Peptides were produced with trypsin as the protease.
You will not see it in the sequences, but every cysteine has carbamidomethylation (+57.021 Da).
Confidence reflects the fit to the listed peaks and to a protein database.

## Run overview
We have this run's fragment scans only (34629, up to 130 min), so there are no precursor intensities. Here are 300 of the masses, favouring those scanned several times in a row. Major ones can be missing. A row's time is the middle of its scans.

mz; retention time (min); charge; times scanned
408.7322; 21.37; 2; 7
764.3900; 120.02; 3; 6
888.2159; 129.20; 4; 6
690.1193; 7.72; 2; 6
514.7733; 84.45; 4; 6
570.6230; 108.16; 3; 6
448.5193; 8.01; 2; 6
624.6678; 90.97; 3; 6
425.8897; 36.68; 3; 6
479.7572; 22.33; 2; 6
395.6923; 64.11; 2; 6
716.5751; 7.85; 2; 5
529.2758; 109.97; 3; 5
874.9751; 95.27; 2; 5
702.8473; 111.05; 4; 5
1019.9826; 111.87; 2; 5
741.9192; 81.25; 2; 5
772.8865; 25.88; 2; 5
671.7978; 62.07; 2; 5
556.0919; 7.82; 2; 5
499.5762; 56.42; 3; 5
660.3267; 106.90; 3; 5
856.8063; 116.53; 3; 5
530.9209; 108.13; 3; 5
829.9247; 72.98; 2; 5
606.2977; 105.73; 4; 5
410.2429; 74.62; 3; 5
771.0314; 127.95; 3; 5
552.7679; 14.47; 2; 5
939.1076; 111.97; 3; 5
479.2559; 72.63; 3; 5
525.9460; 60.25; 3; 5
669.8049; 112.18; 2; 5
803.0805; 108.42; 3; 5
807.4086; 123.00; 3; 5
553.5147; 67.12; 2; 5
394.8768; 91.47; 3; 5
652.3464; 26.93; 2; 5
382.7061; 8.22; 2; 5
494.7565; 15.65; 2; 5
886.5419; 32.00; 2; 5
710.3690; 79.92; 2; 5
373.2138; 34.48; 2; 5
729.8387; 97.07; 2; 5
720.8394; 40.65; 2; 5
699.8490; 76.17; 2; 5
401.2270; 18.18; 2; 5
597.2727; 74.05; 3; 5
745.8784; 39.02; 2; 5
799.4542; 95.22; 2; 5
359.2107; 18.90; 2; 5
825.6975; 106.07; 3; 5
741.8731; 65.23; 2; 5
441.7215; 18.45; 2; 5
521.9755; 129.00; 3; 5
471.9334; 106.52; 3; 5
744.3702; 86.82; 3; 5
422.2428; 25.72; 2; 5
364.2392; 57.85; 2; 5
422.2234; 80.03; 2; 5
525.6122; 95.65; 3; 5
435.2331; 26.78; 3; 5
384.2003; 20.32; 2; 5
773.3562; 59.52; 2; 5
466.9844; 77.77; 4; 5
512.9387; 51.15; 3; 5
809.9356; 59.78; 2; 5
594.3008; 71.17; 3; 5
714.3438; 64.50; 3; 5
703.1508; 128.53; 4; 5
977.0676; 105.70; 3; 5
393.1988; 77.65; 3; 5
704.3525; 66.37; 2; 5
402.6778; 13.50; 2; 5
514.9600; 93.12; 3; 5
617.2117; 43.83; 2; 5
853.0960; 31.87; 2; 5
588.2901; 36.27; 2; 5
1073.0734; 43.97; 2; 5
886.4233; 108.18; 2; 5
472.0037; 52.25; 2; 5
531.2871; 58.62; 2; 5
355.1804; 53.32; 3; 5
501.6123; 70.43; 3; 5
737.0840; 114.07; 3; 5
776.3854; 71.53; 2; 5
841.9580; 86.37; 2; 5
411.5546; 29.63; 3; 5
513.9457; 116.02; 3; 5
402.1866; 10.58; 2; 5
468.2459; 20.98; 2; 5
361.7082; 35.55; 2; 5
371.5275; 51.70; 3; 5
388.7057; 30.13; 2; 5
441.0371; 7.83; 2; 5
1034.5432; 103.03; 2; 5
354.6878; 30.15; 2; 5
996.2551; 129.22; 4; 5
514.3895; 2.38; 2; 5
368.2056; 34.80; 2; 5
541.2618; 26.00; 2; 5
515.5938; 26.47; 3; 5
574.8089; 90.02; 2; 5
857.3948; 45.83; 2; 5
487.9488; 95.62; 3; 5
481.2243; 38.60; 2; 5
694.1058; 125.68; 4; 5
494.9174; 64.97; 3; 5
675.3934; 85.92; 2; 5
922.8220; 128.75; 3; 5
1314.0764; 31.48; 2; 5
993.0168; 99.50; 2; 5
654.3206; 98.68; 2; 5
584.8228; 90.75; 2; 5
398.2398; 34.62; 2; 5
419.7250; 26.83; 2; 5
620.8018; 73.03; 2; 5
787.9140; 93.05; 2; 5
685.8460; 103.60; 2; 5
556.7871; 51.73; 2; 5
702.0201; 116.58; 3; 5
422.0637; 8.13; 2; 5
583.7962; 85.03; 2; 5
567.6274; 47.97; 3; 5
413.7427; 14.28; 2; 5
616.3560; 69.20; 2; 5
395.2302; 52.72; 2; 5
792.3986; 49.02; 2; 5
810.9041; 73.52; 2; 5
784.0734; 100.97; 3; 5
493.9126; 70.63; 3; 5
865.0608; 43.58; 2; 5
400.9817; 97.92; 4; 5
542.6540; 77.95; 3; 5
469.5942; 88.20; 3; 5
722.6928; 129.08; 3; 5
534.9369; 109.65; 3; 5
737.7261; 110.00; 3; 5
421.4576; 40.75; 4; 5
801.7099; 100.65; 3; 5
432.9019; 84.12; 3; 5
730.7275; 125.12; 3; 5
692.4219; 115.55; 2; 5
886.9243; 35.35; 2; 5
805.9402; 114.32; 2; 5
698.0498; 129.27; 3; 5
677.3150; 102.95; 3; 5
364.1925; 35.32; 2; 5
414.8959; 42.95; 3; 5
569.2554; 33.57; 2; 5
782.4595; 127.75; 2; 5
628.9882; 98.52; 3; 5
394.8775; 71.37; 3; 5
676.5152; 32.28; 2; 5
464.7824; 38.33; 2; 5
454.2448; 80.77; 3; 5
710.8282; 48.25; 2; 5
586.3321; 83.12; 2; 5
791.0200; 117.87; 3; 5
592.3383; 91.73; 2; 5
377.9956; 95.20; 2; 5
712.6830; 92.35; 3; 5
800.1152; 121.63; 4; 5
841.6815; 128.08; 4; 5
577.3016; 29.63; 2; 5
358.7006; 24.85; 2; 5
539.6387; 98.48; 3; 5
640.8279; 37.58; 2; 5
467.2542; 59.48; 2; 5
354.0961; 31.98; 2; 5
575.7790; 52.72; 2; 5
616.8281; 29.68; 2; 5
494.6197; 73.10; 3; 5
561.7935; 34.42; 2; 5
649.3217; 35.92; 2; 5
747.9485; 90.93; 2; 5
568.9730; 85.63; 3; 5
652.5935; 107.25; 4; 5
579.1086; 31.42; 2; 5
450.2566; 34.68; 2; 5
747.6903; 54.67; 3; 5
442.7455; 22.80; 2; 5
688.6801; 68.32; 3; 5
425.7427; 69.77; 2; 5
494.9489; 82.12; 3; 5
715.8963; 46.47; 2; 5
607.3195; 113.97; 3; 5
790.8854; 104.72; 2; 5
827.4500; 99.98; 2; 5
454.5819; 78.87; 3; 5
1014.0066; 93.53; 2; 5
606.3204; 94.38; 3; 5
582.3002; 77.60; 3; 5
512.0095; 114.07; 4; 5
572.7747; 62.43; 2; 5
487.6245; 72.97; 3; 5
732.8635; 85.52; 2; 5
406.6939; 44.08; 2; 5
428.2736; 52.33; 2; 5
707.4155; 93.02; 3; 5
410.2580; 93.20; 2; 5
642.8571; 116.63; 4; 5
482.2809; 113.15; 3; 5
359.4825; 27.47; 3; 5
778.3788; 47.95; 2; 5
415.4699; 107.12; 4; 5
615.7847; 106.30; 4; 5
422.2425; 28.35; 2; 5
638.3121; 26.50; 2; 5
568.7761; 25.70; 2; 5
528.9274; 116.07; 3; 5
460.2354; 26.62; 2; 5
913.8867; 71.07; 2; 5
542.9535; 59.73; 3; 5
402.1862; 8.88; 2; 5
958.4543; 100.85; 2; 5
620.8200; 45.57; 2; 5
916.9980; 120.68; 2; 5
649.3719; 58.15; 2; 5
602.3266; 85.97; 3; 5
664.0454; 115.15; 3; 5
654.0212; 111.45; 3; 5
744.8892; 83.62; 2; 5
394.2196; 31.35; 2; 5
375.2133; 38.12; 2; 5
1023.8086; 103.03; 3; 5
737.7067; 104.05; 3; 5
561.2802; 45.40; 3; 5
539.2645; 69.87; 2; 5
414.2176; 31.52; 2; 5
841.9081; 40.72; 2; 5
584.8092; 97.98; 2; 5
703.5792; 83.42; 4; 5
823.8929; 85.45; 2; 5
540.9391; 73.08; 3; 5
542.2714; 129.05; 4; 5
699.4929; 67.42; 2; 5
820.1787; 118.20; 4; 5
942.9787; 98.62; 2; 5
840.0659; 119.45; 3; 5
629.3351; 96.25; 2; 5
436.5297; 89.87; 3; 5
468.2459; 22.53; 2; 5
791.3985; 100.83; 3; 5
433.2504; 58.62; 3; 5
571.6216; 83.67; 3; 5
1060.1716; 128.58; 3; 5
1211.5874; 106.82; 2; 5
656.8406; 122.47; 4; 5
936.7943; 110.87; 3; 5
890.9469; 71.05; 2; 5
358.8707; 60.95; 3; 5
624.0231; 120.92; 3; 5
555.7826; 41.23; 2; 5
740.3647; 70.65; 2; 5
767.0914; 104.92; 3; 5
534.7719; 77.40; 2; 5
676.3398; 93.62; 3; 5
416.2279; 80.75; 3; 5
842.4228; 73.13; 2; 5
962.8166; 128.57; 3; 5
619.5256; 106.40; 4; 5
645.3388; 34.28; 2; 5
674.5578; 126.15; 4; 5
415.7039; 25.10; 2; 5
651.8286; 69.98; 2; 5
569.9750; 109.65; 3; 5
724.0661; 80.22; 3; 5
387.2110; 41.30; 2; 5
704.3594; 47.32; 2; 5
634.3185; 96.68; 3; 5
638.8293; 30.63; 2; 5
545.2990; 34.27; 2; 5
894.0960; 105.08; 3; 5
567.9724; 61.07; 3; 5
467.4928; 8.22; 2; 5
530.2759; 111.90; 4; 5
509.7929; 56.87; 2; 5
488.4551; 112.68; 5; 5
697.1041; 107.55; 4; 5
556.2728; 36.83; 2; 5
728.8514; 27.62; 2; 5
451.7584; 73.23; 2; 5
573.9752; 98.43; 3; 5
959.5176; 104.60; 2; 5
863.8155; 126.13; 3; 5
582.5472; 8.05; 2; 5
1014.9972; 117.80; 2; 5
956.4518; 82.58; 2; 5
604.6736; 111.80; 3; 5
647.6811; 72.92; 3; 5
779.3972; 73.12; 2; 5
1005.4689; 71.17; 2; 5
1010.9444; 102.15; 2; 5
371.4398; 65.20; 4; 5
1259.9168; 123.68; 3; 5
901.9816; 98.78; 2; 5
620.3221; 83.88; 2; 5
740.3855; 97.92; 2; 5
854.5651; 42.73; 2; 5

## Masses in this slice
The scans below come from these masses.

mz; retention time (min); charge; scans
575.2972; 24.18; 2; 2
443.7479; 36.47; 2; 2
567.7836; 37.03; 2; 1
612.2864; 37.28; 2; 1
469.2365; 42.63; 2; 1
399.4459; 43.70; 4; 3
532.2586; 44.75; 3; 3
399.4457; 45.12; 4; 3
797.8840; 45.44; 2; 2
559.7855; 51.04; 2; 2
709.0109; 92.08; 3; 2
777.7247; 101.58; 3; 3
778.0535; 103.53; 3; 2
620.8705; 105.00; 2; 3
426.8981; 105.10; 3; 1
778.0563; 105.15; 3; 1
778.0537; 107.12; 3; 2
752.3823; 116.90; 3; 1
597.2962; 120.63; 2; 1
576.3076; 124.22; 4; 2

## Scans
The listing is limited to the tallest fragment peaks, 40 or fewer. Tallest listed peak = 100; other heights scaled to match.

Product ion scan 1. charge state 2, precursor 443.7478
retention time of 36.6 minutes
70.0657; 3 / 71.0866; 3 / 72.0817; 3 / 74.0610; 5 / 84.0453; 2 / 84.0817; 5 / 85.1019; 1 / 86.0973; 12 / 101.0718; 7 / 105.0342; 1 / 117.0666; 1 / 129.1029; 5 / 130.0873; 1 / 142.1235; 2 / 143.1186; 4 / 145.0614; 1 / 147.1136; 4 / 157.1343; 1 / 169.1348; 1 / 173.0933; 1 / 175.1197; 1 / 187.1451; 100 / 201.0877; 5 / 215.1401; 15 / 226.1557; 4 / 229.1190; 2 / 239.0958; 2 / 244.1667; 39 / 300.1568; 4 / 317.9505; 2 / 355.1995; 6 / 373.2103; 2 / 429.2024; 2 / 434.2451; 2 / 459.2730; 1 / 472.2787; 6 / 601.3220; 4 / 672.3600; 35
Fragment ions: 187.1451 -> a2+, 244.1667 -> y2+, 672.3600 -> y6+, 215.1401 -> b2+, 86.0973 -> immonium L/I, 355.1995 -> y3-H2O+, 472.2787 -> y4+, 74.0610 -> a1+, 129.1029 -> y1-H2O+, 201.0877 -> internal AE, 84.0817 -> immonium K-NH3, 300.1568 -> internal AEV, 147.1136 -> y1+, 226.1557 -> y2-H2O+, 601.3220 -> y5+, 72.0817 -> immonium V, 70.0657 -> immonium P, 373.2103 -> y3+, 229.1190 -> internal EV, 84.0453 -> immonium E-H2O, 429.2024 -> internal AEVE, 173.0933 -> internal AE-CO, 130.0873 -> y1-NH3+
Top candidate: TIAEVEPK
Certainty: 0.99

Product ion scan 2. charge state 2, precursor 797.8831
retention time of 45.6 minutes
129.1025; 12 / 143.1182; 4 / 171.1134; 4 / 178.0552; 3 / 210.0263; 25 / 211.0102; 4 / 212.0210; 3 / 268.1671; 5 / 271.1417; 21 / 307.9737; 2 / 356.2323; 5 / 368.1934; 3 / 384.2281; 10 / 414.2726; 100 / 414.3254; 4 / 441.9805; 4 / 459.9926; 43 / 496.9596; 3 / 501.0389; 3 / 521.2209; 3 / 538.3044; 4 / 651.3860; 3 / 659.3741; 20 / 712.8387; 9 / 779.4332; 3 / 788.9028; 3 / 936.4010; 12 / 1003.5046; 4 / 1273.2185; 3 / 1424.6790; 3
Fragment ions: 659.3741 -> y6+, 129.1025 -> y1-H2O+, 936.4010 -> b8+, 712.8387 -> y12++, 171.1134 -> b2+, 143.1182 -> a2+, 1424.6790 -> y12+
Top candidate: AVEDDKYDPEASKK
Certainty: 0.60

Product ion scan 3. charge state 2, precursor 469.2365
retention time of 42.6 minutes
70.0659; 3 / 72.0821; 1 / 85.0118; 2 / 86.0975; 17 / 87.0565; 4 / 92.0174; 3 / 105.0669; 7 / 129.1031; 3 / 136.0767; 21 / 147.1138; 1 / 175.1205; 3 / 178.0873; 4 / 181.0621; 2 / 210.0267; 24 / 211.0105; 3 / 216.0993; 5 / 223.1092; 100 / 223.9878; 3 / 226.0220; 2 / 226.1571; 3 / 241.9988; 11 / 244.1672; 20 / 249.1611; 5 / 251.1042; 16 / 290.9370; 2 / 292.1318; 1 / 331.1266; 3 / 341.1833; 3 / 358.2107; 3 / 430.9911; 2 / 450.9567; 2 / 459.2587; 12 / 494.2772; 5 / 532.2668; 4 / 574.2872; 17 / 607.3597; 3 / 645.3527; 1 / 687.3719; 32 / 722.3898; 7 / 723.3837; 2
Fragment ions: 223.1092 -> a2+, 687.3719 -> y6+, 136.0767 -> immonium Y, 244.1672 -> y2+, 574.2872 -> y5+, 86.0975 -> immonium L/I, 251.1042 -> b2+, 459.2587 -> y4+, 216.0993 -> internal TN, 87.0565 -> immonium N, 226.1571 -> y2-H2O+, 70.0659 -> immonium P, 341.1833 -> y3-NH3+, 129.1031 -> y1-H2O+, 358.2107 -> y3+, 331.1266 -> internal DTN, 147.1138 -> y1+
Top candidate: SYLDTNPK
Certainty: 0.99

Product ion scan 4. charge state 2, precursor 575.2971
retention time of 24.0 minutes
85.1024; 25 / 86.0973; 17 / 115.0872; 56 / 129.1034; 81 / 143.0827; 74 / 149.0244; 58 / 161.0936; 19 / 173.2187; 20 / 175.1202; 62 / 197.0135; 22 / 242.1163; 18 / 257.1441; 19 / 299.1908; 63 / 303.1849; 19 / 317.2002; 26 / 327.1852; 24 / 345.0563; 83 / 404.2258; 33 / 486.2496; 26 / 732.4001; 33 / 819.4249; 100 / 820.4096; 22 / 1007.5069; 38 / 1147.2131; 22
Fragment ions: 819.4249 -> y7+, 143.0827 -> b2+, 175.1202 -> y1+, 115.0872 -> a2+, 1007.5069 -> y9+, 732.4001 -> y6+, 404.2258 -> y3+, 86.0973 -> immonium L/I
Top candidate: AASTSTNITQR
Certainty: 0.99

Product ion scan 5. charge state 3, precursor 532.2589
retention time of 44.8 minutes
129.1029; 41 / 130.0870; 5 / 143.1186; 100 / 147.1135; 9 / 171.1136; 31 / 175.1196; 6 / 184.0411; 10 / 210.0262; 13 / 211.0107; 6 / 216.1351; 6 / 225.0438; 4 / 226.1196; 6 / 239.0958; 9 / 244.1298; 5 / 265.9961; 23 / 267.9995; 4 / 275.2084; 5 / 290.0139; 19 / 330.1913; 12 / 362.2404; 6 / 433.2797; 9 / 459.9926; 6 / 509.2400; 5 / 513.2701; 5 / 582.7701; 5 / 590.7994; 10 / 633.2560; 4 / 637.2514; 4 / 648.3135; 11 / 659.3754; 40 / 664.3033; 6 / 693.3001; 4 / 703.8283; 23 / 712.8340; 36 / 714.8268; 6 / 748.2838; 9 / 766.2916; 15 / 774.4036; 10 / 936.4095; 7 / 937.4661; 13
Fragment ions: 143.1186 -> a2+, 129.1029 -> y1-H2O+, 659.3754 -> y6+, 712.8340 -> y12++, 171.1136 -> b2+, 703.8283 -> y12-H2O++, 937.4661 -> y8+, 330.1913 -> y6++, 648.3135 -> y11++, 590.7994 -> y10++, 774.4036 -> y7+, 147.1135 -> y1+, 433.2797 -> y4+, 216.1351 -> internal SK, 362.2404 -> y3+, 244.1298 -> internal DK, 513.2701 -> internal PEASK, 275.2084 -> y2+, 130.0870 -> y1-NH3+
Top candidate: AVEDDKYDPEASKK
Certainty: 0.99

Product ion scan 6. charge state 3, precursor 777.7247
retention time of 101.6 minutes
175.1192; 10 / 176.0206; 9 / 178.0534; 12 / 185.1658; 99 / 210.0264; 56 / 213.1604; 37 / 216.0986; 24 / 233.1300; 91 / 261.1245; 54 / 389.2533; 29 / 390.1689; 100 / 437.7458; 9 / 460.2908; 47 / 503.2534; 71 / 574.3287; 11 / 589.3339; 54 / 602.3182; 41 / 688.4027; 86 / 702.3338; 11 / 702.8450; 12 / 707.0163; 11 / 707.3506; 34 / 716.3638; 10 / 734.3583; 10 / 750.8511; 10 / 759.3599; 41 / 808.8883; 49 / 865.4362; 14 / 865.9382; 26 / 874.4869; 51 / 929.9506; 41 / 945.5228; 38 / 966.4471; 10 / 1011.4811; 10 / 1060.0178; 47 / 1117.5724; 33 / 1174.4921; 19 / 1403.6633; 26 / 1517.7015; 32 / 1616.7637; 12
Fragment ions: 390.1689 -> internal PYE, 185.1658 -> a2+, 233.1300 -> internal PY-CO, 688.4027 -> y7+, 503.2534 -> internal PYEI, 261.1245 -> internal PY, 589.3339 -> y6+, 874.4869 -> y8+, 808.8883 -> y16++, 1060.0178 -> y20++, 460.2908 -> y5+, 602.3182 -> b5+, 759.3599 -> y15++, 929.9506 -> y18++, 945.5228 -> y9+, 213.1604 -> b2+, 1117.5724 -> y11+, 1517.7015 -> y15+, 389.2533 -> y4+, 865.9382 -> y17++ isotope, 1403.6633 -> y14+, 865.4362 -> y17++, 1616.7637 -> y16+, 707.0163 -> y20+++, 702.3338 -> y14++, 574.3287 -> a5+, 1011.4811 -> y19++, 716.3638 -> internal PYEIVN, 750.8511 -> y15-NH3++, 437.7458 -> y8++
Top candidate: LVPYEIVNGDNGDAWVEAGGKK
Certainty: 0.99

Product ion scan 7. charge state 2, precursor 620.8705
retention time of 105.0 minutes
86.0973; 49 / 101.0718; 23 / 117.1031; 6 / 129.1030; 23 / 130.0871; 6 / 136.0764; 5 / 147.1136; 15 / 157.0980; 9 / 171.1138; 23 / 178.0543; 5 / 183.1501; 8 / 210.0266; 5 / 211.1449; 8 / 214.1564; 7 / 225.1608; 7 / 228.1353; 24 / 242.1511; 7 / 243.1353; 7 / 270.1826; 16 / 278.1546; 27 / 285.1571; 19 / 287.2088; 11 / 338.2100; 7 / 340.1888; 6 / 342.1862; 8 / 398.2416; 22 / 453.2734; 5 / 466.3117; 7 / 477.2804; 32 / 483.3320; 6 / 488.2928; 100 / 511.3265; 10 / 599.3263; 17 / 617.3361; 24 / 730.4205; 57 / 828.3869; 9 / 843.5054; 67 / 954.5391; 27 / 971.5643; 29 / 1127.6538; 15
Fragment ions: 488.2928 -> y4+, 843.5054 -> y7+, 730.4205 -> y6+, 86.0973 -> immonium L/I, 477.2804 -> y8-H2O++, 971.5643 -> y8+, 278.1546 -> y2+, 954.5391 -> y8-NH3+, 228.1353 -> internal VQ, 617.3361 -> y5+, 101.0718 -> immonium Q, 171.1138 -> b2+, 129.1030 -> y1-H2O+, 398.2416 -> b4+, 285.1571 -> internal GVQ, 599.3263 -> y5-H2O+, 270.1826 -> b3+, 1127.6538 -> y10+, 147.1136 -> y1+, 511.3265 -> b5+, 157.0980 -> internal GV, 342.1862 -> internal PIM, 183.1501 -> internal PI-CO, 211.1449 -> internal PI, 242.1511 -> internal QL, 243.1353 -> internal LE, 214.1564 -> internal QL-CO, 483.3320 -> a5+, 130.0871 -> y1-NH3+, 340.1888 -> internal LEP, 453.2734 -> internal LLEP
Top candidate: LGVQLLEPIMK
Certainty: 0.99

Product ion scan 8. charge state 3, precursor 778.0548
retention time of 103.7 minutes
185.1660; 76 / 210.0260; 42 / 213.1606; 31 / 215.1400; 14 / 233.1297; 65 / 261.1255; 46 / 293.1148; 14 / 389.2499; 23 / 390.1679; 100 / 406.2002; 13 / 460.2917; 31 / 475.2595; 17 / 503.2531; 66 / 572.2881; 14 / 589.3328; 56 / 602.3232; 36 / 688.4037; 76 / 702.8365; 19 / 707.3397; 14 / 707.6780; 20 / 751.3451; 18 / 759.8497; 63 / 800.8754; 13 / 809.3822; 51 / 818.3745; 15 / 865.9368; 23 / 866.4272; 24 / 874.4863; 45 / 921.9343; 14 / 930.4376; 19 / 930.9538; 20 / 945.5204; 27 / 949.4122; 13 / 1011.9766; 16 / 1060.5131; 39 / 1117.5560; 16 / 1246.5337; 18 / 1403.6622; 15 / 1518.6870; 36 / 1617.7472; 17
Relative to scan 6, the neutral mass is about 0.99 Da heavier. Shared peaks include scan 6's y4+, y5+, y6+, y7+, y8+, y9+, y11+ and y14+. Shifted by that mass, divided by the ion's charge: scan 6's y15+ to 1518.6870, y15++ to 759.8497, y16+ to 1617.7472, y16++ to 809.3822, y17++ to 865.9368.
Fragment ions: 390.1679 -> internal PYE, 688.4037 -> y7+, 185.1660 -> a2+, 503.2531 -> internal PYEI, 233.1297 -> internal PY-CO, 759.8497 -> y15++, 589.3328 -> y6+, 809.3822 -> y16++, 261.1255 -> internal PY, 874.4863 -> y8+, 1060.5131 -> y20++, 602.3232 -> b5+, 1518.6870 -> y15+, 213.1606 -> b2+, 460.2917 -> y5+, 945.5204 -> y9+, 389.2499 -> y4+, 865.9368 -> y17++, 707.6780 -> y20+++ isotope, 930.4376 -> y18++, 751.3451 -> y15-NH3++, 1617.7472 -> y16+, 1117.5560 -> y11+, 1011.9766 -> y19++, 1403.6622 -> y14+, 293.1148 -> internal YE, 921.9343 -> y18-NH3++, 707.3397 -> y20+++, 800.8754 -> y16-NH3++, 406.2002 -> internal YEI
Top candidate: LVPYEIVN[Deamidated]GDNGDAWVEAGGKK
Certainty: 0.80
Competing matches: LVPYEIVNGDN[Deamidated]GDAWVEAGGKK (0.15)
The fragments leave the site open.

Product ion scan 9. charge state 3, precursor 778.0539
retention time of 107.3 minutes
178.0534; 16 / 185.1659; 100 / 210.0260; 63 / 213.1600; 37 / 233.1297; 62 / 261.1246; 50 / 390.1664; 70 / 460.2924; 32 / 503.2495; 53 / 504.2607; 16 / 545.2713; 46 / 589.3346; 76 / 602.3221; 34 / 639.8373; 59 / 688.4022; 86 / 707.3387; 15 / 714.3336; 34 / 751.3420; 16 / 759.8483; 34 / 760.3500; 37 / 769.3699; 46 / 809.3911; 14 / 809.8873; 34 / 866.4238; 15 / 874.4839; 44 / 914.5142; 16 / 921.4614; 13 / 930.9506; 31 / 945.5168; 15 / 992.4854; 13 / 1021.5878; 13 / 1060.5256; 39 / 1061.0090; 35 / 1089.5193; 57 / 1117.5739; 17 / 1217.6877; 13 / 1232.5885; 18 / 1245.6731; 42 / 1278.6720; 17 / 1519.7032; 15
Compared with scan 6, this peptide measures about 0.99 Da heavier. The peaks in common include that scan's b2+, b5+, y5+, y6+, y7+, y8+, y9+ and y11+. Moved by the same mass, divided by the ion's charge: scan 6's y15++ to 759.8483, y16++ to 809.3911, y20+++ to 707.3387.
Fragment ions: 185.1659 -> a2+, 688.4022 -> y7+, 589.3346 -> y6+, 390.1664 -> internal PYE, 503.2495 -> internal PYEI, 874.4839 -> y8+, 1060.5256 -> y10+, 213.1600 -> b2+, 760.3500 -> y15++ isotope, 602.3221 -> b5+, 759.8483 -> y15++, 460.2924 -> y5+, 1232.5885 -> y12+, 1117.5739 -> y11+, 751.3420 -> y15-NH3++, 707.3387 -> y20+++, 945.5168 -> y9+, 809.3911 -> y16++
Top candidate: LVPYEIVNGDN[Deamidated]GDAWVEAGGKK
Certainty: 0.85
Competing matches: LVPYEIVN[Deamidated]GDNGDAWVEAGGKK (0.10)
The fragments leave the site open.

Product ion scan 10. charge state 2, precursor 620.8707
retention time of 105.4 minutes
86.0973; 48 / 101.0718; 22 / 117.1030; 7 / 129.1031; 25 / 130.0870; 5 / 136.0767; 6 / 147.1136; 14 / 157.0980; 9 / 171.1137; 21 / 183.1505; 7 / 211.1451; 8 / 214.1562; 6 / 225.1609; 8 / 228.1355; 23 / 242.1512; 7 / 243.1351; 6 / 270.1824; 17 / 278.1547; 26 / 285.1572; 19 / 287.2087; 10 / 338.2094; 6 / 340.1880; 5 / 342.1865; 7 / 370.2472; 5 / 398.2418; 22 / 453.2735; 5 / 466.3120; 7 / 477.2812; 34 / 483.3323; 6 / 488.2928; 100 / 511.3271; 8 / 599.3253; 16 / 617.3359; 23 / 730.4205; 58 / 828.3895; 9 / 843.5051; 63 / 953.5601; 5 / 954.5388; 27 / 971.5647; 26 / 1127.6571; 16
The same precursor as scan 7 and at about the same time. Shared peaks include that scan's y1+, y2+, y4+, y5+, y6+, y7+, y8+ and y10+.
Fragment ions: 488.2928 -> y4+, 843.5051 -> y7+, 730.4205 -> y6+, 86.0973 -> immonium L/I, 477.2812 -> y8-H2O++, 954.5388 -> y8-NH3+, 971.5647 -> y8+, 278.1547 -> y2+, 129.1031 -> y1-H2O+, 228.1355 -> internal VQ, 617.3359 -> y5+, 398.2418 -> b4+, 101.0718 -> immonium Q, 171.1137 -> b2+, 285.1572 -> internal GVQ, 270.1824 -> b3+, 599.3253 -> y5-H2O+, 1127.6571 -> y10+, 147.1136 -> y1+, 157.0980 -> internal GV, 511.3271 -> b5+, 211.1451 -> internal PI, 183.1505 -> internal PI-CO, 242.1512 -> internal QL, 342.1865 -> internal PIM, 214.1562 -> internal QL-CO, 243.1351 -> internal LE, 483.3323 -> a5+, 340.1880 -> internal LEP, 130.0870 -> y1-NH3+, 370.2472 -> a4+, 953.5601 -> y8-H2O+, 453.2735 -> internal LLEP
Top candidate: LGVQLLEPIMK
Certainty: 0.99

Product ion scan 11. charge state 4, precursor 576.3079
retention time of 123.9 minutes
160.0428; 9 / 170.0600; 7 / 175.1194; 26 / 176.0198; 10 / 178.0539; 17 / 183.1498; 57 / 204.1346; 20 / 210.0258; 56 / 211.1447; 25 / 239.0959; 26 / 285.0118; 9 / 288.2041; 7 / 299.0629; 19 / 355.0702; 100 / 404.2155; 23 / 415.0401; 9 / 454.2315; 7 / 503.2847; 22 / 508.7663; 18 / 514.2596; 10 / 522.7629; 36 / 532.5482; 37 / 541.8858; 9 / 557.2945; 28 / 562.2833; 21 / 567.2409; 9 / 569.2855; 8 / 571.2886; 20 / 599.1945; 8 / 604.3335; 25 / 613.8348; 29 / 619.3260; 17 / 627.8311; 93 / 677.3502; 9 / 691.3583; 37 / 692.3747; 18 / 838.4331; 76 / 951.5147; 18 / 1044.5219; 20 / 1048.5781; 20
Fragment ions: 627.8311 -> b12++, 838.4331 -> y8+, 183.1498 -> internal PL-CO, 691.3583 -> y7+, 522.7629 -> b10++, 604.3335 -> y6+, 211.1447 -> internal PL, 404.2155 -> y4+, 503.2847 -> y5+, 562.2833 -> b11-H2O++, 1048.5781 -> y10+, 1044.5219 -> b10+, 204.1346 -> y2+, 571.2886 -> b11++, 951.5147 -> y9+, 619.3260 -> b12-NH3++
Top candidate: KGGEKWDGSVPLPIFSTVAEGK
Certainty: 0.90

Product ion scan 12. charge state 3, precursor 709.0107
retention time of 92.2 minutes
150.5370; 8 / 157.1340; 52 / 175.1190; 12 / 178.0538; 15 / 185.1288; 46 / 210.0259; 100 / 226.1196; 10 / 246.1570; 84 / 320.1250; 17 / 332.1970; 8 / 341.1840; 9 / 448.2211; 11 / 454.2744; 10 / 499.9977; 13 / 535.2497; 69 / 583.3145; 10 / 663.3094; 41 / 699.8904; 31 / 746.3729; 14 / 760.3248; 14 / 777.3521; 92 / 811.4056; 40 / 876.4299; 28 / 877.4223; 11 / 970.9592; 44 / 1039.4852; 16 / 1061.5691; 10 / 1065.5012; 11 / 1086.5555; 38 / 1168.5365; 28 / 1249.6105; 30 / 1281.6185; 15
Fragment ions: 777.3521 -> y7+, 246.1570 -> y2+, 535.2497 -> y5+, 157.1340 -> a2+, 185.1288 -> b2+, 970.9592 -> y17++, 663.3094 -> y6+, 811.4056 -> y14++, 1086.5555 -> b10+, 1249.6105 -> b11+, 876.4299 -> y8+, 1168.5365 -> y10+, 320.1250 -> internal FGD, 1039.4852 -> y9+, 1281.6185 -> y11+, 760.3248 -> y7-NH3+, 746.3729 -> internal PDKIEY, 175.1190 -> y1+, 448.2211 -> y4+, 583.3145 -> internal PDKIE, 341.1840 -> internal PDK, 332.1970 -> b3+
Top candidate: ALFGDPDKIEYVNQSSDAR
Certainty: 0.99

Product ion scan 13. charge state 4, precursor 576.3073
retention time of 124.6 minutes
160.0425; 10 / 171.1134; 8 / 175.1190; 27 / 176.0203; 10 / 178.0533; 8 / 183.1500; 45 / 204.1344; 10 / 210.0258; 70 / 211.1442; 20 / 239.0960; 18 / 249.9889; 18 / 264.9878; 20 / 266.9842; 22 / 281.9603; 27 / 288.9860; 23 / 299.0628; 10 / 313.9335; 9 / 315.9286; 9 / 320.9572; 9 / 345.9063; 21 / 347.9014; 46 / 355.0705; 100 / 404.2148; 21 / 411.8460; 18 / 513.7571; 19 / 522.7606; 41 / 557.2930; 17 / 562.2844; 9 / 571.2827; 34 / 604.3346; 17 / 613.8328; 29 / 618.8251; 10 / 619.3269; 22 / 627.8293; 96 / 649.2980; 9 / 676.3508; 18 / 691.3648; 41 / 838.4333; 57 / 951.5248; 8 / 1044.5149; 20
Same precursor as scan 11. The peaks in common include scan 11's b11++, b12++, y2+, y4+, y6+, y7+, y8+ and y9+.
Fragment ions: 627.8293 -> b12++, 838.4333 -> y8+, 522.7606 -> b10++, 691.3648 -> y7+, 571.2827 -> b11++, 404.2148 -> y4+, 1044.5149 -> b10+, 513.7571 -> b10-H2O++, 676.3508 -> b13++, 604.3346 -> y6+, 204.1344 -> y2+, 618.8251 -> b12-H2O++, 562.2844 -> b11-H2O++, 951.5248 -> y9+
Top candidate: KGGEKWDGSVPLPIFSTVAEGK
Certainty: 0.90

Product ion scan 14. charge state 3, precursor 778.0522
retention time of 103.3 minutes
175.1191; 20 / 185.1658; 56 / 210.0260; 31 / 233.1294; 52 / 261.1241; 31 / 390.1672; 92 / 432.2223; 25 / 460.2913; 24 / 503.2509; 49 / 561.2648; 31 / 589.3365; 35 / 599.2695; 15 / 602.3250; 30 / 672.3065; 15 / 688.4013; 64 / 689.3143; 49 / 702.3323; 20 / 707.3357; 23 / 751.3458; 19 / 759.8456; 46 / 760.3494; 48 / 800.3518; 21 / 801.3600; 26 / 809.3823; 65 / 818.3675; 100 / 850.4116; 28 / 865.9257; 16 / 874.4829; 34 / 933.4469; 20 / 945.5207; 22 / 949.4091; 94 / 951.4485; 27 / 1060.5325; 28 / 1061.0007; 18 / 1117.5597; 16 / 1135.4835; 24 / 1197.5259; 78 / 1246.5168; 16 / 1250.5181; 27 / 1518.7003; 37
The same precursor as scan 9, but 4 min earlier. A modification may sit on another residue here, which would move the fragments between the two sites. The peaks in common include scan 9's y7+, y8+, y9+, y10+, y11+, y15++, y16++ and y20+++.
Fragment ions: 390.1672 -> internal PYE, 809.3823 -> y16++, 688.4013 -> y7+, 185.1658 -> a2+, 503.2509 -> internal PYEI, 760.3494 -> y15++ isotope, 759.8456 -> y15++, 1518.7003 -> y15+, 589.3365 -> y6+, 874.4829 -> y8+, 602.3250 -> b5+, 1060.5325 -> y10+, 460.2913 -> y5+, 707.3357 -> y20+++, 945.5207 -> y9+, 702.3323 -> y14++, 751.3458 -> y15-NH3++, 865.9257 -> y17++, 1117.5597 -> y11+
Top candidate: LVPYEIVN[Deamidated]GDNGDAWVEAGGKK
Certainty: 0.95

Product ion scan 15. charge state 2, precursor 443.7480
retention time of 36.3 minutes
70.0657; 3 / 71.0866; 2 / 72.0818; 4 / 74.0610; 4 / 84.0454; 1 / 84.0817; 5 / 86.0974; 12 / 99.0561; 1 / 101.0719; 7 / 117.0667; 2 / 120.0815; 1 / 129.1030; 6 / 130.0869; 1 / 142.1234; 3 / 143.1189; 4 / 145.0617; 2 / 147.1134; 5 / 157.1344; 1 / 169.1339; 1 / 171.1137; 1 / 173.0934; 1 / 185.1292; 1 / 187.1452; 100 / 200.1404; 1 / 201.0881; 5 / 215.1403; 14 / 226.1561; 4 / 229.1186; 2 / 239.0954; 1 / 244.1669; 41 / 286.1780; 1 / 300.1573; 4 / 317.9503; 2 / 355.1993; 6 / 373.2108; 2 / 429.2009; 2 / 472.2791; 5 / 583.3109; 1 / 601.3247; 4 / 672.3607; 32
Same precursor as scan 1 and at about the same time. The peaks in common include that scan's b2+, y1+, y2+, y3+, y4+, y5+ and y6+.
Fragment ions: 187.1452 -> a2+, 244.1669 -> y2+, 672.3607 -> y6+, 215.1403 -> b2+, 86.0974 -> immonium L/I, 355.1993 -> y3-H2O+, 129.1030 -> y1-H2O+, 201.0881 -> internal AE, 472.2791 -> y4+, 84.0817 -> immonium K-NH3, 147.1134 -> y1+, 74.0610 -> a1+, 226.1561 -> y2-H2O+, 300.1573 -> internal AEV, 72.0818 -> immonium V, 601.3247 -> y5+, 70.0657 -> immonium P, 373.2108 -> y3+, 429.2009 -> internal AEVE, 229.1186 -> internal EV, 84.0454 -> immonium E-H2O, 130.0869 -> y1-NH3+, 157.1344 -> internal IA-CO, 286.1780 -> b3+, 583.3109 -> y5-H2O+, 185.1292 -> internal IA, 173.0934 -> internal AE-CO
Top candidate: TIAEVEPK
Certainty: 0.99

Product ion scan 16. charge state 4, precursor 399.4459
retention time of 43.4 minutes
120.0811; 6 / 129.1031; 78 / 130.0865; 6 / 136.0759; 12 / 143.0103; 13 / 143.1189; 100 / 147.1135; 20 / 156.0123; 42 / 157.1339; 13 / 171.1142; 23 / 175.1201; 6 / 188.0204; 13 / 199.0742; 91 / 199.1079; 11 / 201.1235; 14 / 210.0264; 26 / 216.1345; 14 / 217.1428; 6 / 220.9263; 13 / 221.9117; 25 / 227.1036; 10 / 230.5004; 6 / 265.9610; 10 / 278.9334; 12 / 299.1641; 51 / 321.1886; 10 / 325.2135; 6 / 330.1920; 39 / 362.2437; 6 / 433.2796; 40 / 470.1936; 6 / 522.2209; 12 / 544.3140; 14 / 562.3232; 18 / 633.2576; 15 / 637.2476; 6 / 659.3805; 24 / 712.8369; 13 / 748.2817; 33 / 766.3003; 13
Same neutral mass as scan 5, in a different charge state. The peaks in common include that scan's b2+, y1+, y3+, y4+, y6+, y6++ and y12++.
Fragment ions: 143.1189 -> a2+, 129.1031 -> y1-H2O+, 433.2796 -> y4+, 330.1920 -> y6++, 659.3805 -> y6+, 171.1142 -> b2+, 147.1135 -> y1+, 562.3232 -> y5+, 544.3140 -> y5-H2O+, 712.8369 -> y12++, 136.0759 -> immonium Y, 522.2209 -> internal DDKY, 321.1886 -> y6-H2O++, 217.1428 -> y4++, 130.0865 -> y1-NH3+, 362.2437 -> y3+
Top candidate: AVEDDKYDPEASKK
Certainty: 0.90

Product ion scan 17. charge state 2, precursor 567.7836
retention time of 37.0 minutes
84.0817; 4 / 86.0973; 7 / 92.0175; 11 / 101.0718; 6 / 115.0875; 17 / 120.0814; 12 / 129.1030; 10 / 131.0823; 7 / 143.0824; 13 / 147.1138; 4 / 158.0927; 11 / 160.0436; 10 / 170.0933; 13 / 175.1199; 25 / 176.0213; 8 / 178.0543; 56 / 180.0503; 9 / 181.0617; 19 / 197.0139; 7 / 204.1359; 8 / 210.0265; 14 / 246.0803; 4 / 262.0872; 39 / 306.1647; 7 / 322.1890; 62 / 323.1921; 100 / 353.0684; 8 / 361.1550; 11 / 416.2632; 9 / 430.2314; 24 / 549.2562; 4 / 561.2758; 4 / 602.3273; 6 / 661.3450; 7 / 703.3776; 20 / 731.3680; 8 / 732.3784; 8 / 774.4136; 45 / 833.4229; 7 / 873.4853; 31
Fragment ions: 774.4136 -> y7+, 262.0872 -> b2+, 873.4853 -> y8+, 175.1199 -> y1+, 703.3776 -> y6+, 361.1550 -> b3+, 158.0927 -> y1-NH3+, 416.2632 -> y3+, 86.0973 -> immonium L/I, 602.3273 -> y5+, 101.0718 -> immonium Q
Top candidate: NM[Oxidation]VATADIQR
Certainty: 0.99

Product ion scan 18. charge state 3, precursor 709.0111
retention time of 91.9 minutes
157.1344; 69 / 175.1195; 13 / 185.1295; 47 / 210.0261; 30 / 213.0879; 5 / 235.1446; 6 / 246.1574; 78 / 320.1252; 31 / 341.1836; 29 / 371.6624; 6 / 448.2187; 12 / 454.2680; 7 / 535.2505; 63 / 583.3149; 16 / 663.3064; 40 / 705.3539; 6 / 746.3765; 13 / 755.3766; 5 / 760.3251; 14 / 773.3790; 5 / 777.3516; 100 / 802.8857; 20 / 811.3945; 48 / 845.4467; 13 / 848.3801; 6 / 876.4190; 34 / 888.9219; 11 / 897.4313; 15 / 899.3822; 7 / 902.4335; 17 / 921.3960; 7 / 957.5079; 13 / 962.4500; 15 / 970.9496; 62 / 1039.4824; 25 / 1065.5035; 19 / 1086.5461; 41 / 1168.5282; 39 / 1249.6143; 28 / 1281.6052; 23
The same precursor as scan 12 and at about the same time. Shared peaks include that scan's y6+, y7+, y8+, y9+, y10+, y11+, y14++ and y17++.
Fragment ions: 777.3516 -> y7+, 246.1574 -> y2+, 157.1344 -> a2+, 535.2505 -> y5+, 970.9496 -> y17++, 811.3945 -> y14++, 185.1295 -> b2+, 1086.5461 -> b10+, 663.3064 -> y6+, 1168.5282 -> y10+, 876.4190 -> y8+, 320.1252 -> internal FGD, 341.1836 -> internal PDK, 1249.6143 -> b11+, 1039.4824 -> y9+, 1281.6052 -> y11+, 802.8857 -> y14-NH3++, 583.3149 -> internal PDKIE, 897.4313 -> y16++, 962.4500 -> y17-NH3++, 760.3251 -> y7-NH3+, 746.3765 -> internal PDKIEY, 957.5079 -> b9+, 175.1195 -> y1+, 448.2187 -> y4+, 888.9219 -> y16-NH3++, 454.2680 -> internal PDKI, 705.3539 -> y12++, 213.0879 -> internal DP
Top candidate: ALFGDPDKIEYVNQSSDAR
Certainty: 0.99

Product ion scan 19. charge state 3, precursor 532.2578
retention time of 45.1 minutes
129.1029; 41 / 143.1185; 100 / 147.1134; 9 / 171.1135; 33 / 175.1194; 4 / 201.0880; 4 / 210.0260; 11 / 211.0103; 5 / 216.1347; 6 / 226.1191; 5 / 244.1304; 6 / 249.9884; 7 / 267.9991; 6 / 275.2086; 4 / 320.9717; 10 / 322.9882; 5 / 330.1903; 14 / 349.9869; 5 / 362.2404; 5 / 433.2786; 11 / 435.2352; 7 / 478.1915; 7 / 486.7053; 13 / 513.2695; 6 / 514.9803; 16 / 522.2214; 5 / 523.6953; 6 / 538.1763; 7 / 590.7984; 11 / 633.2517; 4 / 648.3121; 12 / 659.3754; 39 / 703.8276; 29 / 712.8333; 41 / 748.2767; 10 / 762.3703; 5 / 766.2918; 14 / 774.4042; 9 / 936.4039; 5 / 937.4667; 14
Same neutral mass as scan 16, at another charge, but 2 min later. Shared peaks include scan 16's b2+, y1+, y3+, y4+, y6+, y6++ and y12++.
Fragment ions: 143.1185 -> a2+, 712.8333 -> y12++, 129.1029 -> y1-H2O+, 659.3754 -> y6+, 171.1135 -> b2+, 703.8276 -> y12-H2O++, 937.4667 -> y8+, 330.1903 -> y6++, 648.3121 -> y11++, 590.7984 -> y10++, 433.2786 -> y4+, 774.4042 -> y7+, 147.1134 -> y1+, 244.1304 -> internal DK, 216.1347 -> internal SK, 513.2695 -> internal PEASK, 362.2404 -> y3+, 936.4039 -> b8+, 762.3703 -> y13++, 522.2214 -> internal DDKY, 275.2086 -> y2+, 201.0880 -> internal EA
Top candidate: AVEDDKYDPEASKK
Certainty: 0.99

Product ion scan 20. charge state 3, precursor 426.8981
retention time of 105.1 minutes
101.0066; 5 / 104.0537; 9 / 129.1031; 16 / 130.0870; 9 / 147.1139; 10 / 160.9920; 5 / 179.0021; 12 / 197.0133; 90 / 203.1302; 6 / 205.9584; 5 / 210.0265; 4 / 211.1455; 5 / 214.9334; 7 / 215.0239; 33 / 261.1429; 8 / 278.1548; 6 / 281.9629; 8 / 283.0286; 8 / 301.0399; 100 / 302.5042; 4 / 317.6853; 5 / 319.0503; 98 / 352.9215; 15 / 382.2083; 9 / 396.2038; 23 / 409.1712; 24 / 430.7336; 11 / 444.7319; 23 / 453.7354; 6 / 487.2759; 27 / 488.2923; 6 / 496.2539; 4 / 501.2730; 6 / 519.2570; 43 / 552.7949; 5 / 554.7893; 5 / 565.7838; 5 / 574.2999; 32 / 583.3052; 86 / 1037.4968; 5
Against scan 10, the neutral mass is about 37.95 Da heavier. Recurring here: that scan's y1+, y2+ and y4+.
Fragment ions: 583.3052 -> y10++, 574.2999 -> y10-H2O++, 129.1031 -> y1-H2O+, 147.1139 -> y1+, 104.0537 -> immonium M, 130.0870 -> y1-NH3+, 488.2923 -> y4+, 278.1548 -> y2+, 554.7893 -> y9++, 496.2539 -> y8-H2O++
Top candidate: LGVQLLEPIMK with a calcium ion in place of two protons (+37.947 Da) (unlocalised)
Certainty: 0.90

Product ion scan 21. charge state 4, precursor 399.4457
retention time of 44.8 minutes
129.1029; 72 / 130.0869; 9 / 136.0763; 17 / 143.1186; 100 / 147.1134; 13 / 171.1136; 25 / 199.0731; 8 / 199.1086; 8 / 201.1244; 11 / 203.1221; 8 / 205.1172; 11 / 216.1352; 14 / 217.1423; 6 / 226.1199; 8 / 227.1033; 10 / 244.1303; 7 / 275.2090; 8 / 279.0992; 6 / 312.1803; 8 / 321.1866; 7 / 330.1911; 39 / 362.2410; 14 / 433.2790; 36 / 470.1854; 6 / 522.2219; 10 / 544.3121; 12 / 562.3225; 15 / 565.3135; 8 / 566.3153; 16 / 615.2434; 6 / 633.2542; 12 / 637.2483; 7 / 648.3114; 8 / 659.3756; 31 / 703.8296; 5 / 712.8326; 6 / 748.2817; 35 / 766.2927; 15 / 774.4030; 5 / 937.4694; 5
Same precursor as scan 16. The peaks in common include that scan's y1+, y3+, y4+, y4++, y5+, y6+, y6++ and y12++.
Fragment ions: 143.1186 -> a2+, 129.1029 -> y1-H2O+, 330.1911 -> y6++, 433.2790 -> y4+, 659.3756 -> y6+, 171.1136 -> b2+, 136.0763 -> immonium Y, 562.3225 -> y5+, 216.1352 -> internal SK, 362.2410 -> y3+, 147.1134 -> y1+, 544.3121 -> y5-H2O+, 522.2219 -> internal DDKY, 227.1033 -> internal PE, 130.0869 -> y1-NH3+, 199.1086 -> internal PE-CO, 275.2090 -> y2+, 648.3114 -> y11++, 244.1303 -> internal DK, 321.1866 -> y6-H2O++, 279.0992 -> internal YD, 712.8326 -> y12++, 217.1423 -> y4++, 937.4694 -> y8+, 703.8296 -> y12-H2O++, 774.4030 -> y7+
Top candidate: AVEDDKYDPEASKK
Certainty: 0.99

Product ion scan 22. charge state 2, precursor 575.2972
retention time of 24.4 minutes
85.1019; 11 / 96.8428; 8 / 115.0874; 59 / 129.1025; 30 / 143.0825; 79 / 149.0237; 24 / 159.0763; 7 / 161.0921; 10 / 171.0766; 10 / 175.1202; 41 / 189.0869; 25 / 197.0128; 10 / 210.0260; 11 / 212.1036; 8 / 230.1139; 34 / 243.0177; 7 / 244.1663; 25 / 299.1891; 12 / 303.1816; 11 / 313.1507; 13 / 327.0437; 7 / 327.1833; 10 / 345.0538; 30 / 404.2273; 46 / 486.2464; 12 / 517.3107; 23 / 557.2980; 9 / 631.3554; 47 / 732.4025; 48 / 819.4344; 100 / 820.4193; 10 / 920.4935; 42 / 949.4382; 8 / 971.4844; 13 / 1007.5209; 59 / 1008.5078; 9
The same precursor as scan 4 and at about the same time. Recurring here: scan 4's b2+, y1+, y3+, y6+, y7+ and y9+.
Fragment ions: 819.4344 -> y7+, 143.0825 -> b2+, 1007.5209 -> y9+, 115.0874 -> a2+, 732.4025 -> y6+, 631.3554 -> y5+, 404.2273 -> y3+, 920.4935 -> y8+, 175.1202 -> y1+, 230.1139 -> b3+, 189.0869 -> internal ST, 517.3107 -> y4+, 313.1507 -> b4-H2O+, 303.1816 -> y2+, 171.0766 -> internal ST-H2O, 161.0921 -> internal ST-CO, 212.1036 -> b3-H2O+, 159.0763 -> internal AS
Top candidate: AASTSTNITQR
Certainty: 0.99

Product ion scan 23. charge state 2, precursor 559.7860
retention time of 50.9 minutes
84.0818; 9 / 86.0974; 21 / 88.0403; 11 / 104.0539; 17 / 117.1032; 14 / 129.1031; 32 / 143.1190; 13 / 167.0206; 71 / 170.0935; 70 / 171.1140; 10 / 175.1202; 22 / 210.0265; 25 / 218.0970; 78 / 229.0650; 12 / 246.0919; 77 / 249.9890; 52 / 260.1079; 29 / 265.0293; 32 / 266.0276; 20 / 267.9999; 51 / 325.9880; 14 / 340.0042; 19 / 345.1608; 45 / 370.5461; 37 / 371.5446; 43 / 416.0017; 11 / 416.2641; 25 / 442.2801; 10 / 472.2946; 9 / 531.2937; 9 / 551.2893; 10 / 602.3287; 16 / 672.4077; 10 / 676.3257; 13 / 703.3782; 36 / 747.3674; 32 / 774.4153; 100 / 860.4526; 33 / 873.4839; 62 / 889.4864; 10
Compared with scan 17, the neutral mass is about 16.00 Da lighter. Recurring here: that scan's y1+, y3+, y5+, y6+, y7+ and y8+. Shifted by that mass: that scan's b2+ to 246.0919, b3+ to 345.1608.
Fragment ions: 774.4153 -> y7+, 218.0970 -> a2+, 246.0919 -> b2+, 873.4839 -> y8+, 345.1608 -> b3+, 703.3782 -> y6+, 416.2641 -> y3+, 175.1202 -> y1+, 86.0974 -> immonium L/I, 104.0539 -> immonium M, 602.3287 -> y5+, 143.1190 -> internal VA-CO, 229.0650 -> b2-NH3+, 88.0403 -> immonium D, 171.1140 -> internal VA, 531.2937 -> y4+
Top candidate: NMVATADIQR
Certainty: 0.99

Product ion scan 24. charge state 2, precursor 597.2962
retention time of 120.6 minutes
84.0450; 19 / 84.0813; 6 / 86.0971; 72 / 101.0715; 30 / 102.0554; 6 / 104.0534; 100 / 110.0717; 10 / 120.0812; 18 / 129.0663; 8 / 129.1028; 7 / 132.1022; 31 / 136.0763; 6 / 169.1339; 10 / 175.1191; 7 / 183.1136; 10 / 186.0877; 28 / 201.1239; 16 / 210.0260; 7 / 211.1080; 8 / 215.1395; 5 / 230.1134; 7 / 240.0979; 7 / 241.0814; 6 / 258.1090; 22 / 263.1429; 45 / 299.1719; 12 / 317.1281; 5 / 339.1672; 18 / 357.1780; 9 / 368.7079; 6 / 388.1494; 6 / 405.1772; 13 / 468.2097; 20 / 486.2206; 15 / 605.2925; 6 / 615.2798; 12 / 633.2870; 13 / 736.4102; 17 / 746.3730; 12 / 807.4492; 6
Fragment ions: 104.0534 -> immonium M, 86.0971 -> immonium L/I, 263.1429 -> y2+, 132.1022 -> y1+, 101.0715 -> immonium Q, 186.0877 -> internal GQ, 258.1090 -> internal QE, 468.2097 -> b4-H2O+, 84.0450 -> immonium E-H2O, 120.0812 -> immonium F, 339.1672 -> b3-H2O+, 201.1239 -> a2+, 486.2206 -> b4+, 633.2870 -> b5+, 405.1772 -> internal QEF, 746.3730 -> b6+, 299.1719 -> internal LGQ, 615.2798 -> b5-H2O+, 357.1780 -> b3+, 211.1080 -> b2-H2O+, 240.0979 -> internal QE-H2O, 230.1134 -> internal QE-CO, 605.2925 -> a5+, 102.0554 -> a1+, 317.1281 -> internal GQM
Top candidate: EVQEFLGQML
Certainty: 0.95

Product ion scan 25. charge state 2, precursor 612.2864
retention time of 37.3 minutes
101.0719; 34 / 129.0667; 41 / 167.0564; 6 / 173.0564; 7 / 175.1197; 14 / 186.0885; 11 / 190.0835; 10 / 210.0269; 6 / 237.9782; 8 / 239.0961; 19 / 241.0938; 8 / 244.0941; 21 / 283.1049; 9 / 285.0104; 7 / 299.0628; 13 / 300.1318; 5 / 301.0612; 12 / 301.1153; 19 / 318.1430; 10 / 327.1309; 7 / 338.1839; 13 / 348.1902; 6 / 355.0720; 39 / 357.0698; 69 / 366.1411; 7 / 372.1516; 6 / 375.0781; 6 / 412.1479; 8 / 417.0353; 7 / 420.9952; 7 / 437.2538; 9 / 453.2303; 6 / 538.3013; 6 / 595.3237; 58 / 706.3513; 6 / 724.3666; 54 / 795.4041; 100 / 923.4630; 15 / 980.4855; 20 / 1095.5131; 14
Fragment ions: 795.4041 -> y7+, 595.3237 -> y5+, 724.3666 -> y6+, 129.0667 -> b2+, 101.0719 -> a2+, 244.0941 -> b3+, 980.4855 -> y9+, 301.1153 -> b4+, 923.4630 -> y8+, 1095.5131 -> y10+, 175.1197 -> y1+, 338.1839 -> y2+, 186.0885 -> internal GQ, 437.2538 -> y3+, 283.1049 -> b4-H2O+, 412.1479 -> b5-NH3+, 173.0564 -> internal DG, 538.3013 -> y4+, 372.1516 -> internal ADGQ, 706.3513 -> y6-H2O+, 453.2303 -> y8-H2O++
Top candidate: GADGQAEGTVYR
Certainty: 0.99

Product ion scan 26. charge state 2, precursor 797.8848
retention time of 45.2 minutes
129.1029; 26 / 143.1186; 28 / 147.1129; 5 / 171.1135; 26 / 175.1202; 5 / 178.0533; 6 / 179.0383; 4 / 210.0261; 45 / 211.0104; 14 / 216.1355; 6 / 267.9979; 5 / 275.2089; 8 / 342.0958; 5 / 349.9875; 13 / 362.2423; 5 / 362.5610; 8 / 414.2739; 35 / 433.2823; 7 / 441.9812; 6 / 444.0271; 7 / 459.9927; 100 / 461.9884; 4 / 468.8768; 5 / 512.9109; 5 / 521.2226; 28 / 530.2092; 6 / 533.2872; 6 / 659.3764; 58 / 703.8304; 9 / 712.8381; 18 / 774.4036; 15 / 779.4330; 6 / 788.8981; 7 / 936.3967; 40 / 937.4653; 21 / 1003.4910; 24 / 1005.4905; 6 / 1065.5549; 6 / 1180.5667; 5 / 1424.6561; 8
Same neutral mass as scan 5, at another charge and at about the same time. Shared peaks include scan 5's y1+, y2+, y3+, y4+, y6+, y7+, y8+ and y12++.
Fragment ions: 659.3764 -> y6+, 936.3967 -> b8+, 143.1186 -> a2+, 171.1135 -> b2+, 129.1029 -> y1-H2O+, 937.4653 -> y8+, 712.8381 -> y12++, 774.4036 -> y7+, 703.8304 -> y12-H2O++, 275.2089 -> y2+, 1424.6561 -> y12+, 433.2823 -> y4+, 1065.5549 -> y9+, 533.2872 -> y9++, 216.1355 -> internal SK, 530.2092 -> b5+, 147.1129 -> y1+, 362.2423 -> y3+
Top candidate: AVEDDKYDPEASKK
Certainty: 0.99

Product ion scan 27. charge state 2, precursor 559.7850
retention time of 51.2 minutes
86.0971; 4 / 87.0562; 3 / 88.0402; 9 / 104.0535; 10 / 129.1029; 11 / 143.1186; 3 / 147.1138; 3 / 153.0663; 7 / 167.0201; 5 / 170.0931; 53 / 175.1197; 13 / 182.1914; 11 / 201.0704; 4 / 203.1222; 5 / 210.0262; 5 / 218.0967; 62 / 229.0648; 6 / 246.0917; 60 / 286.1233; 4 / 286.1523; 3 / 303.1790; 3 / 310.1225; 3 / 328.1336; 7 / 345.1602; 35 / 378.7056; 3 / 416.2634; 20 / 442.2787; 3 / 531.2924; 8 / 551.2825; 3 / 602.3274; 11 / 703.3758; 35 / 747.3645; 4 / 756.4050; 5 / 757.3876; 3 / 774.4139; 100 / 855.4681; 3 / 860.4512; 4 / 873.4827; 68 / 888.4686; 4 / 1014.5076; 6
Same precursor as scan 23 and at about the same time. The peaks in common include that scan's b3+, y1+, y3+, y4+, y5+, y6+, y7+ and y8+.
Fragment ions: 774.4139 -> y7+, 873.4827 -> y8+, 218.0967 -> a2+, 246.0917 -> b2+, 703.3758 -> y6+, 345.1602 -> b3+, 416.2634 -> y3+, 175.1197 -> y1+, 602.3274 -> y5+, 104.0535 -> immonium M, 88.0402 -> immonium D, 531.2924 -> y4+, 328.1336 -> b3-NH3+, 229.0648 -> b2-NH3+, 756.4050 -> y7-H2O+, 86.0971 -> immonium L/I, 855.4681 -> y8-H2O+, 87.0562 -> a1+, 757.3876 -> y7-NH3+, 286.1523 -> y2-NH3+, 378.7056 -> y7-H2O++, 303.1790 -> y2+
Top candidate: NMVATADIQR
Certainty: 0.99

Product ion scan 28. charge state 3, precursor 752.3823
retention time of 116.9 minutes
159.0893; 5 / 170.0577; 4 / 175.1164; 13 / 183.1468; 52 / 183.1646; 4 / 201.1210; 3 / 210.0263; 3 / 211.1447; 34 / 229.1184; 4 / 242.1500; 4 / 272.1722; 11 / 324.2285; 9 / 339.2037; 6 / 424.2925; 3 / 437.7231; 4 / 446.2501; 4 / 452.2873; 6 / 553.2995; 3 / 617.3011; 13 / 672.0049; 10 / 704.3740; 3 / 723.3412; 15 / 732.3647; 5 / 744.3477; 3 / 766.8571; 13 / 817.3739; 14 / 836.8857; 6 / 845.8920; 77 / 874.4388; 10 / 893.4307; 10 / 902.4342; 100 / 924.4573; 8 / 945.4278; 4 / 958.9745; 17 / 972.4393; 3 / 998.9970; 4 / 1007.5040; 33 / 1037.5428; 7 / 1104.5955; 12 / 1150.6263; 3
Fragment ions: 902.4342 -> y16++, 845.8920 -> y15++, 211.1447 -> internal IP, 1007.5040 -> y18++, 958.9745 -> y17++, 723.3412 -> y12++, 817.3739 -> y14++, 175.1164 -> y1+, 617.3011 -> y10++, 766.8571 -> y13++, 672.0049 -> y18+++, 893.4307 -> y16-H2O++, 874.4388 -> y7+, 324.2285 -> internal IPI, 836.8857 -> y15-H2O++, 339.2037 -> b4+, 452.2873 -> b5+, 437.7231 -> y7++, 229.1184 -> internal ID, 998.9970 -> y18-NH3++, 242.1500 -> b3+, 446.2501 -> y3+, 424.2925 -> a5+, 972.4393 -> y8-NH3+
Top candidate: AGIPILGTSPDMIDLAEDRDR
Certainty: 0.99

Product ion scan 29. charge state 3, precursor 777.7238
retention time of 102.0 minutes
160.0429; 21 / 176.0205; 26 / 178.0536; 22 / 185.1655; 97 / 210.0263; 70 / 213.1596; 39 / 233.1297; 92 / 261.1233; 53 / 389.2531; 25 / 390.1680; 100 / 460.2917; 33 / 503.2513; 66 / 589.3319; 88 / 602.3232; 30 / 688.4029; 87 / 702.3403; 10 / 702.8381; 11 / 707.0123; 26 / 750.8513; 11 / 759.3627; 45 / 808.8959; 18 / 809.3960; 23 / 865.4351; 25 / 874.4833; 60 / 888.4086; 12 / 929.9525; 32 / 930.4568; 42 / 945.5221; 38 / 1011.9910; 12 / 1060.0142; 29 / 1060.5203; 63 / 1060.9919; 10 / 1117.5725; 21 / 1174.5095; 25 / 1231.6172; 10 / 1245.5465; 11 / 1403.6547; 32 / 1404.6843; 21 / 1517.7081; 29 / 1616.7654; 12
Same precursor as scan 6 and at about the same time. The peaks in common include scan 6's y15+, y15++, y16+, y16++, y17++, y18++, y20++ and y20+++.
Fragment ions: 390.1680 -> internal PYE, 185.1655 -> a2+, 233.1297 -> internal PY-CO, 589.3319 -> y6+, 688.4029 -> y7+, 503.2513 -> internal PYEI, 1060.5203 -> y20++ isotope, 874.4833 -> y8+, 261.1233 -> internal PY, 759.3627 -> y15++, 930.4568 -> y18++ isotope, 213.1596 -> b2+, 945.5221 -> y9+, 460.2917 -> y5+, 1403.6547 -> y14+, 929.9525 -> y18++, 602.3232 -> b5+, 1517.7081 -> y15+, 1060.0142 -> y20++, 707.0123 -> y20+++, 389.2531 -> y4+, 865.4351 -> y17++, 809.3960 -> y16++ isotope, 1117.5725 -> y11+, 808.8959 -> y16++, 1616.7654 -> y16+, 702.8381 -> y14++ isotope, 750.8513 -> y15-NH3++, 1231.6172 -> y12+, 702.3403 -> y14++
Top candidate: LVPYEIVNGDNGDAWVEAGGKK
Certainty: 0.99

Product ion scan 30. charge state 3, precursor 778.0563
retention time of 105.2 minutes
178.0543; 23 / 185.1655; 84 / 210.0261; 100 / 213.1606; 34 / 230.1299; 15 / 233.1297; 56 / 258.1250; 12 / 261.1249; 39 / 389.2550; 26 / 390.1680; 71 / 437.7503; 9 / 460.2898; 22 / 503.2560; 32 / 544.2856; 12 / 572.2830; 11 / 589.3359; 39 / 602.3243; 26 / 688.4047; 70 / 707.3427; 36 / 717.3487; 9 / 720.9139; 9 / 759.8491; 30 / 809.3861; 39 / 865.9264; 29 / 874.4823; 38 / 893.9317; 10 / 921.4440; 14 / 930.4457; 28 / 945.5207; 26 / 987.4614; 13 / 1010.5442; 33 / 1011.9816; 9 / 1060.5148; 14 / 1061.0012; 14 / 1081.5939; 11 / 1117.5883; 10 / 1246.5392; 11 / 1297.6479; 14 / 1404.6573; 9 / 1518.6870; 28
Same precursor as scan 9, but 2 min earlier. Shared peaks include that scan's y6+, y7+, y8+, y9+, y11+, y15++, y16++ and y20+++.
Fragment ions: 185.1655 -> a2+, 390.1680 -> internal PYE, 688.4047 -> y7+, 233.1297 -> internal PY-CO, 261.1249 -> internal PY, 589.3359 -> y6+, 809.3861 -> y16++, 874.4823 -> y8+, 707.3427 -> y20+++, 213.1606 -> b2+, 503.2560 -> internal PYEI, 759.8491 -> y15++, 865.9264 -> y17++, 1518.6870 -> y15+, 930.4457 -> y18++, 389.2550 -> y4+, 945.5207 -> y9+, 602.3243 -> b5+, 460.2898 -> y5+, 230.1299 -> internal AW-CO, 1060.5148 -> y20++, 921.4440 -> y18-H2O++, 258.1250 -> internal AW, 1117.5883 -> y11+, 1011.9816 -> y19++, 437.7503 -> y8++, 1404.6573 -> y14+
Top candidate: LVPYEIVNGDN[Deamidated]GDAWVEAGGKK
Certainty: 0.70
Competing matches: LVPYEIVN[Deamidated]GDNGDAWVEAGGKK (0.20)
The fragments leave the site open.

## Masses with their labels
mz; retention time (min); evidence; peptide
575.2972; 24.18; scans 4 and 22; AASTSTNITQR
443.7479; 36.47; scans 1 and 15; TIAEVEPK
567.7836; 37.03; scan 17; NM[Oxidation]VATADIQR
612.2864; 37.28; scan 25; GADGQAEGTVYR
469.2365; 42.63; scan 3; SYLDTNPK
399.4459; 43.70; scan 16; AVEDDKYDPEASKK
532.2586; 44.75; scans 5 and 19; AVEDDKYDPEASKK
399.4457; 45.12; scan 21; AVEDDKYDPEASKK
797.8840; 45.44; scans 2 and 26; AVEDDKYDPEASKK
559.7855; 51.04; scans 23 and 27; NMVATADIQR
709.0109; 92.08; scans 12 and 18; ALFGDPDKIEYVNQSSDAR
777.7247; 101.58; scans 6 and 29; LVPYEIVNGDNGDAWVEAGGKK
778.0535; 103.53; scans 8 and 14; LVPYEIVN[Deamidated]GDNGDAWVEAGGKK
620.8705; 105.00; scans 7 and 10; LGVQLLEPIMK
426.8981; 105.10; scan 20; LGVQLLEPIMK and a calcium ion in place of two protons (+37.947 Da), position not fixed by the fragments
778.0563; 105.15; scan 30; LVPYEIVNGDN[Deamidated]GDAWVEAGGKK (site uncertain)
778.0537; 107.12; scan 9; LVPYEIVNGDN[Deamidated]GDAWVEAGGKK (site uncertain)
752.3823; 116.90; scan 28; AGIPILGTSPDMIDLAEDRDR
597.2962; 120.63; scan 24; EVQEFLGQML
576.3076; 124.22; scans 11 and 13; KGGEKWDGSVPLPIFSTVAEGK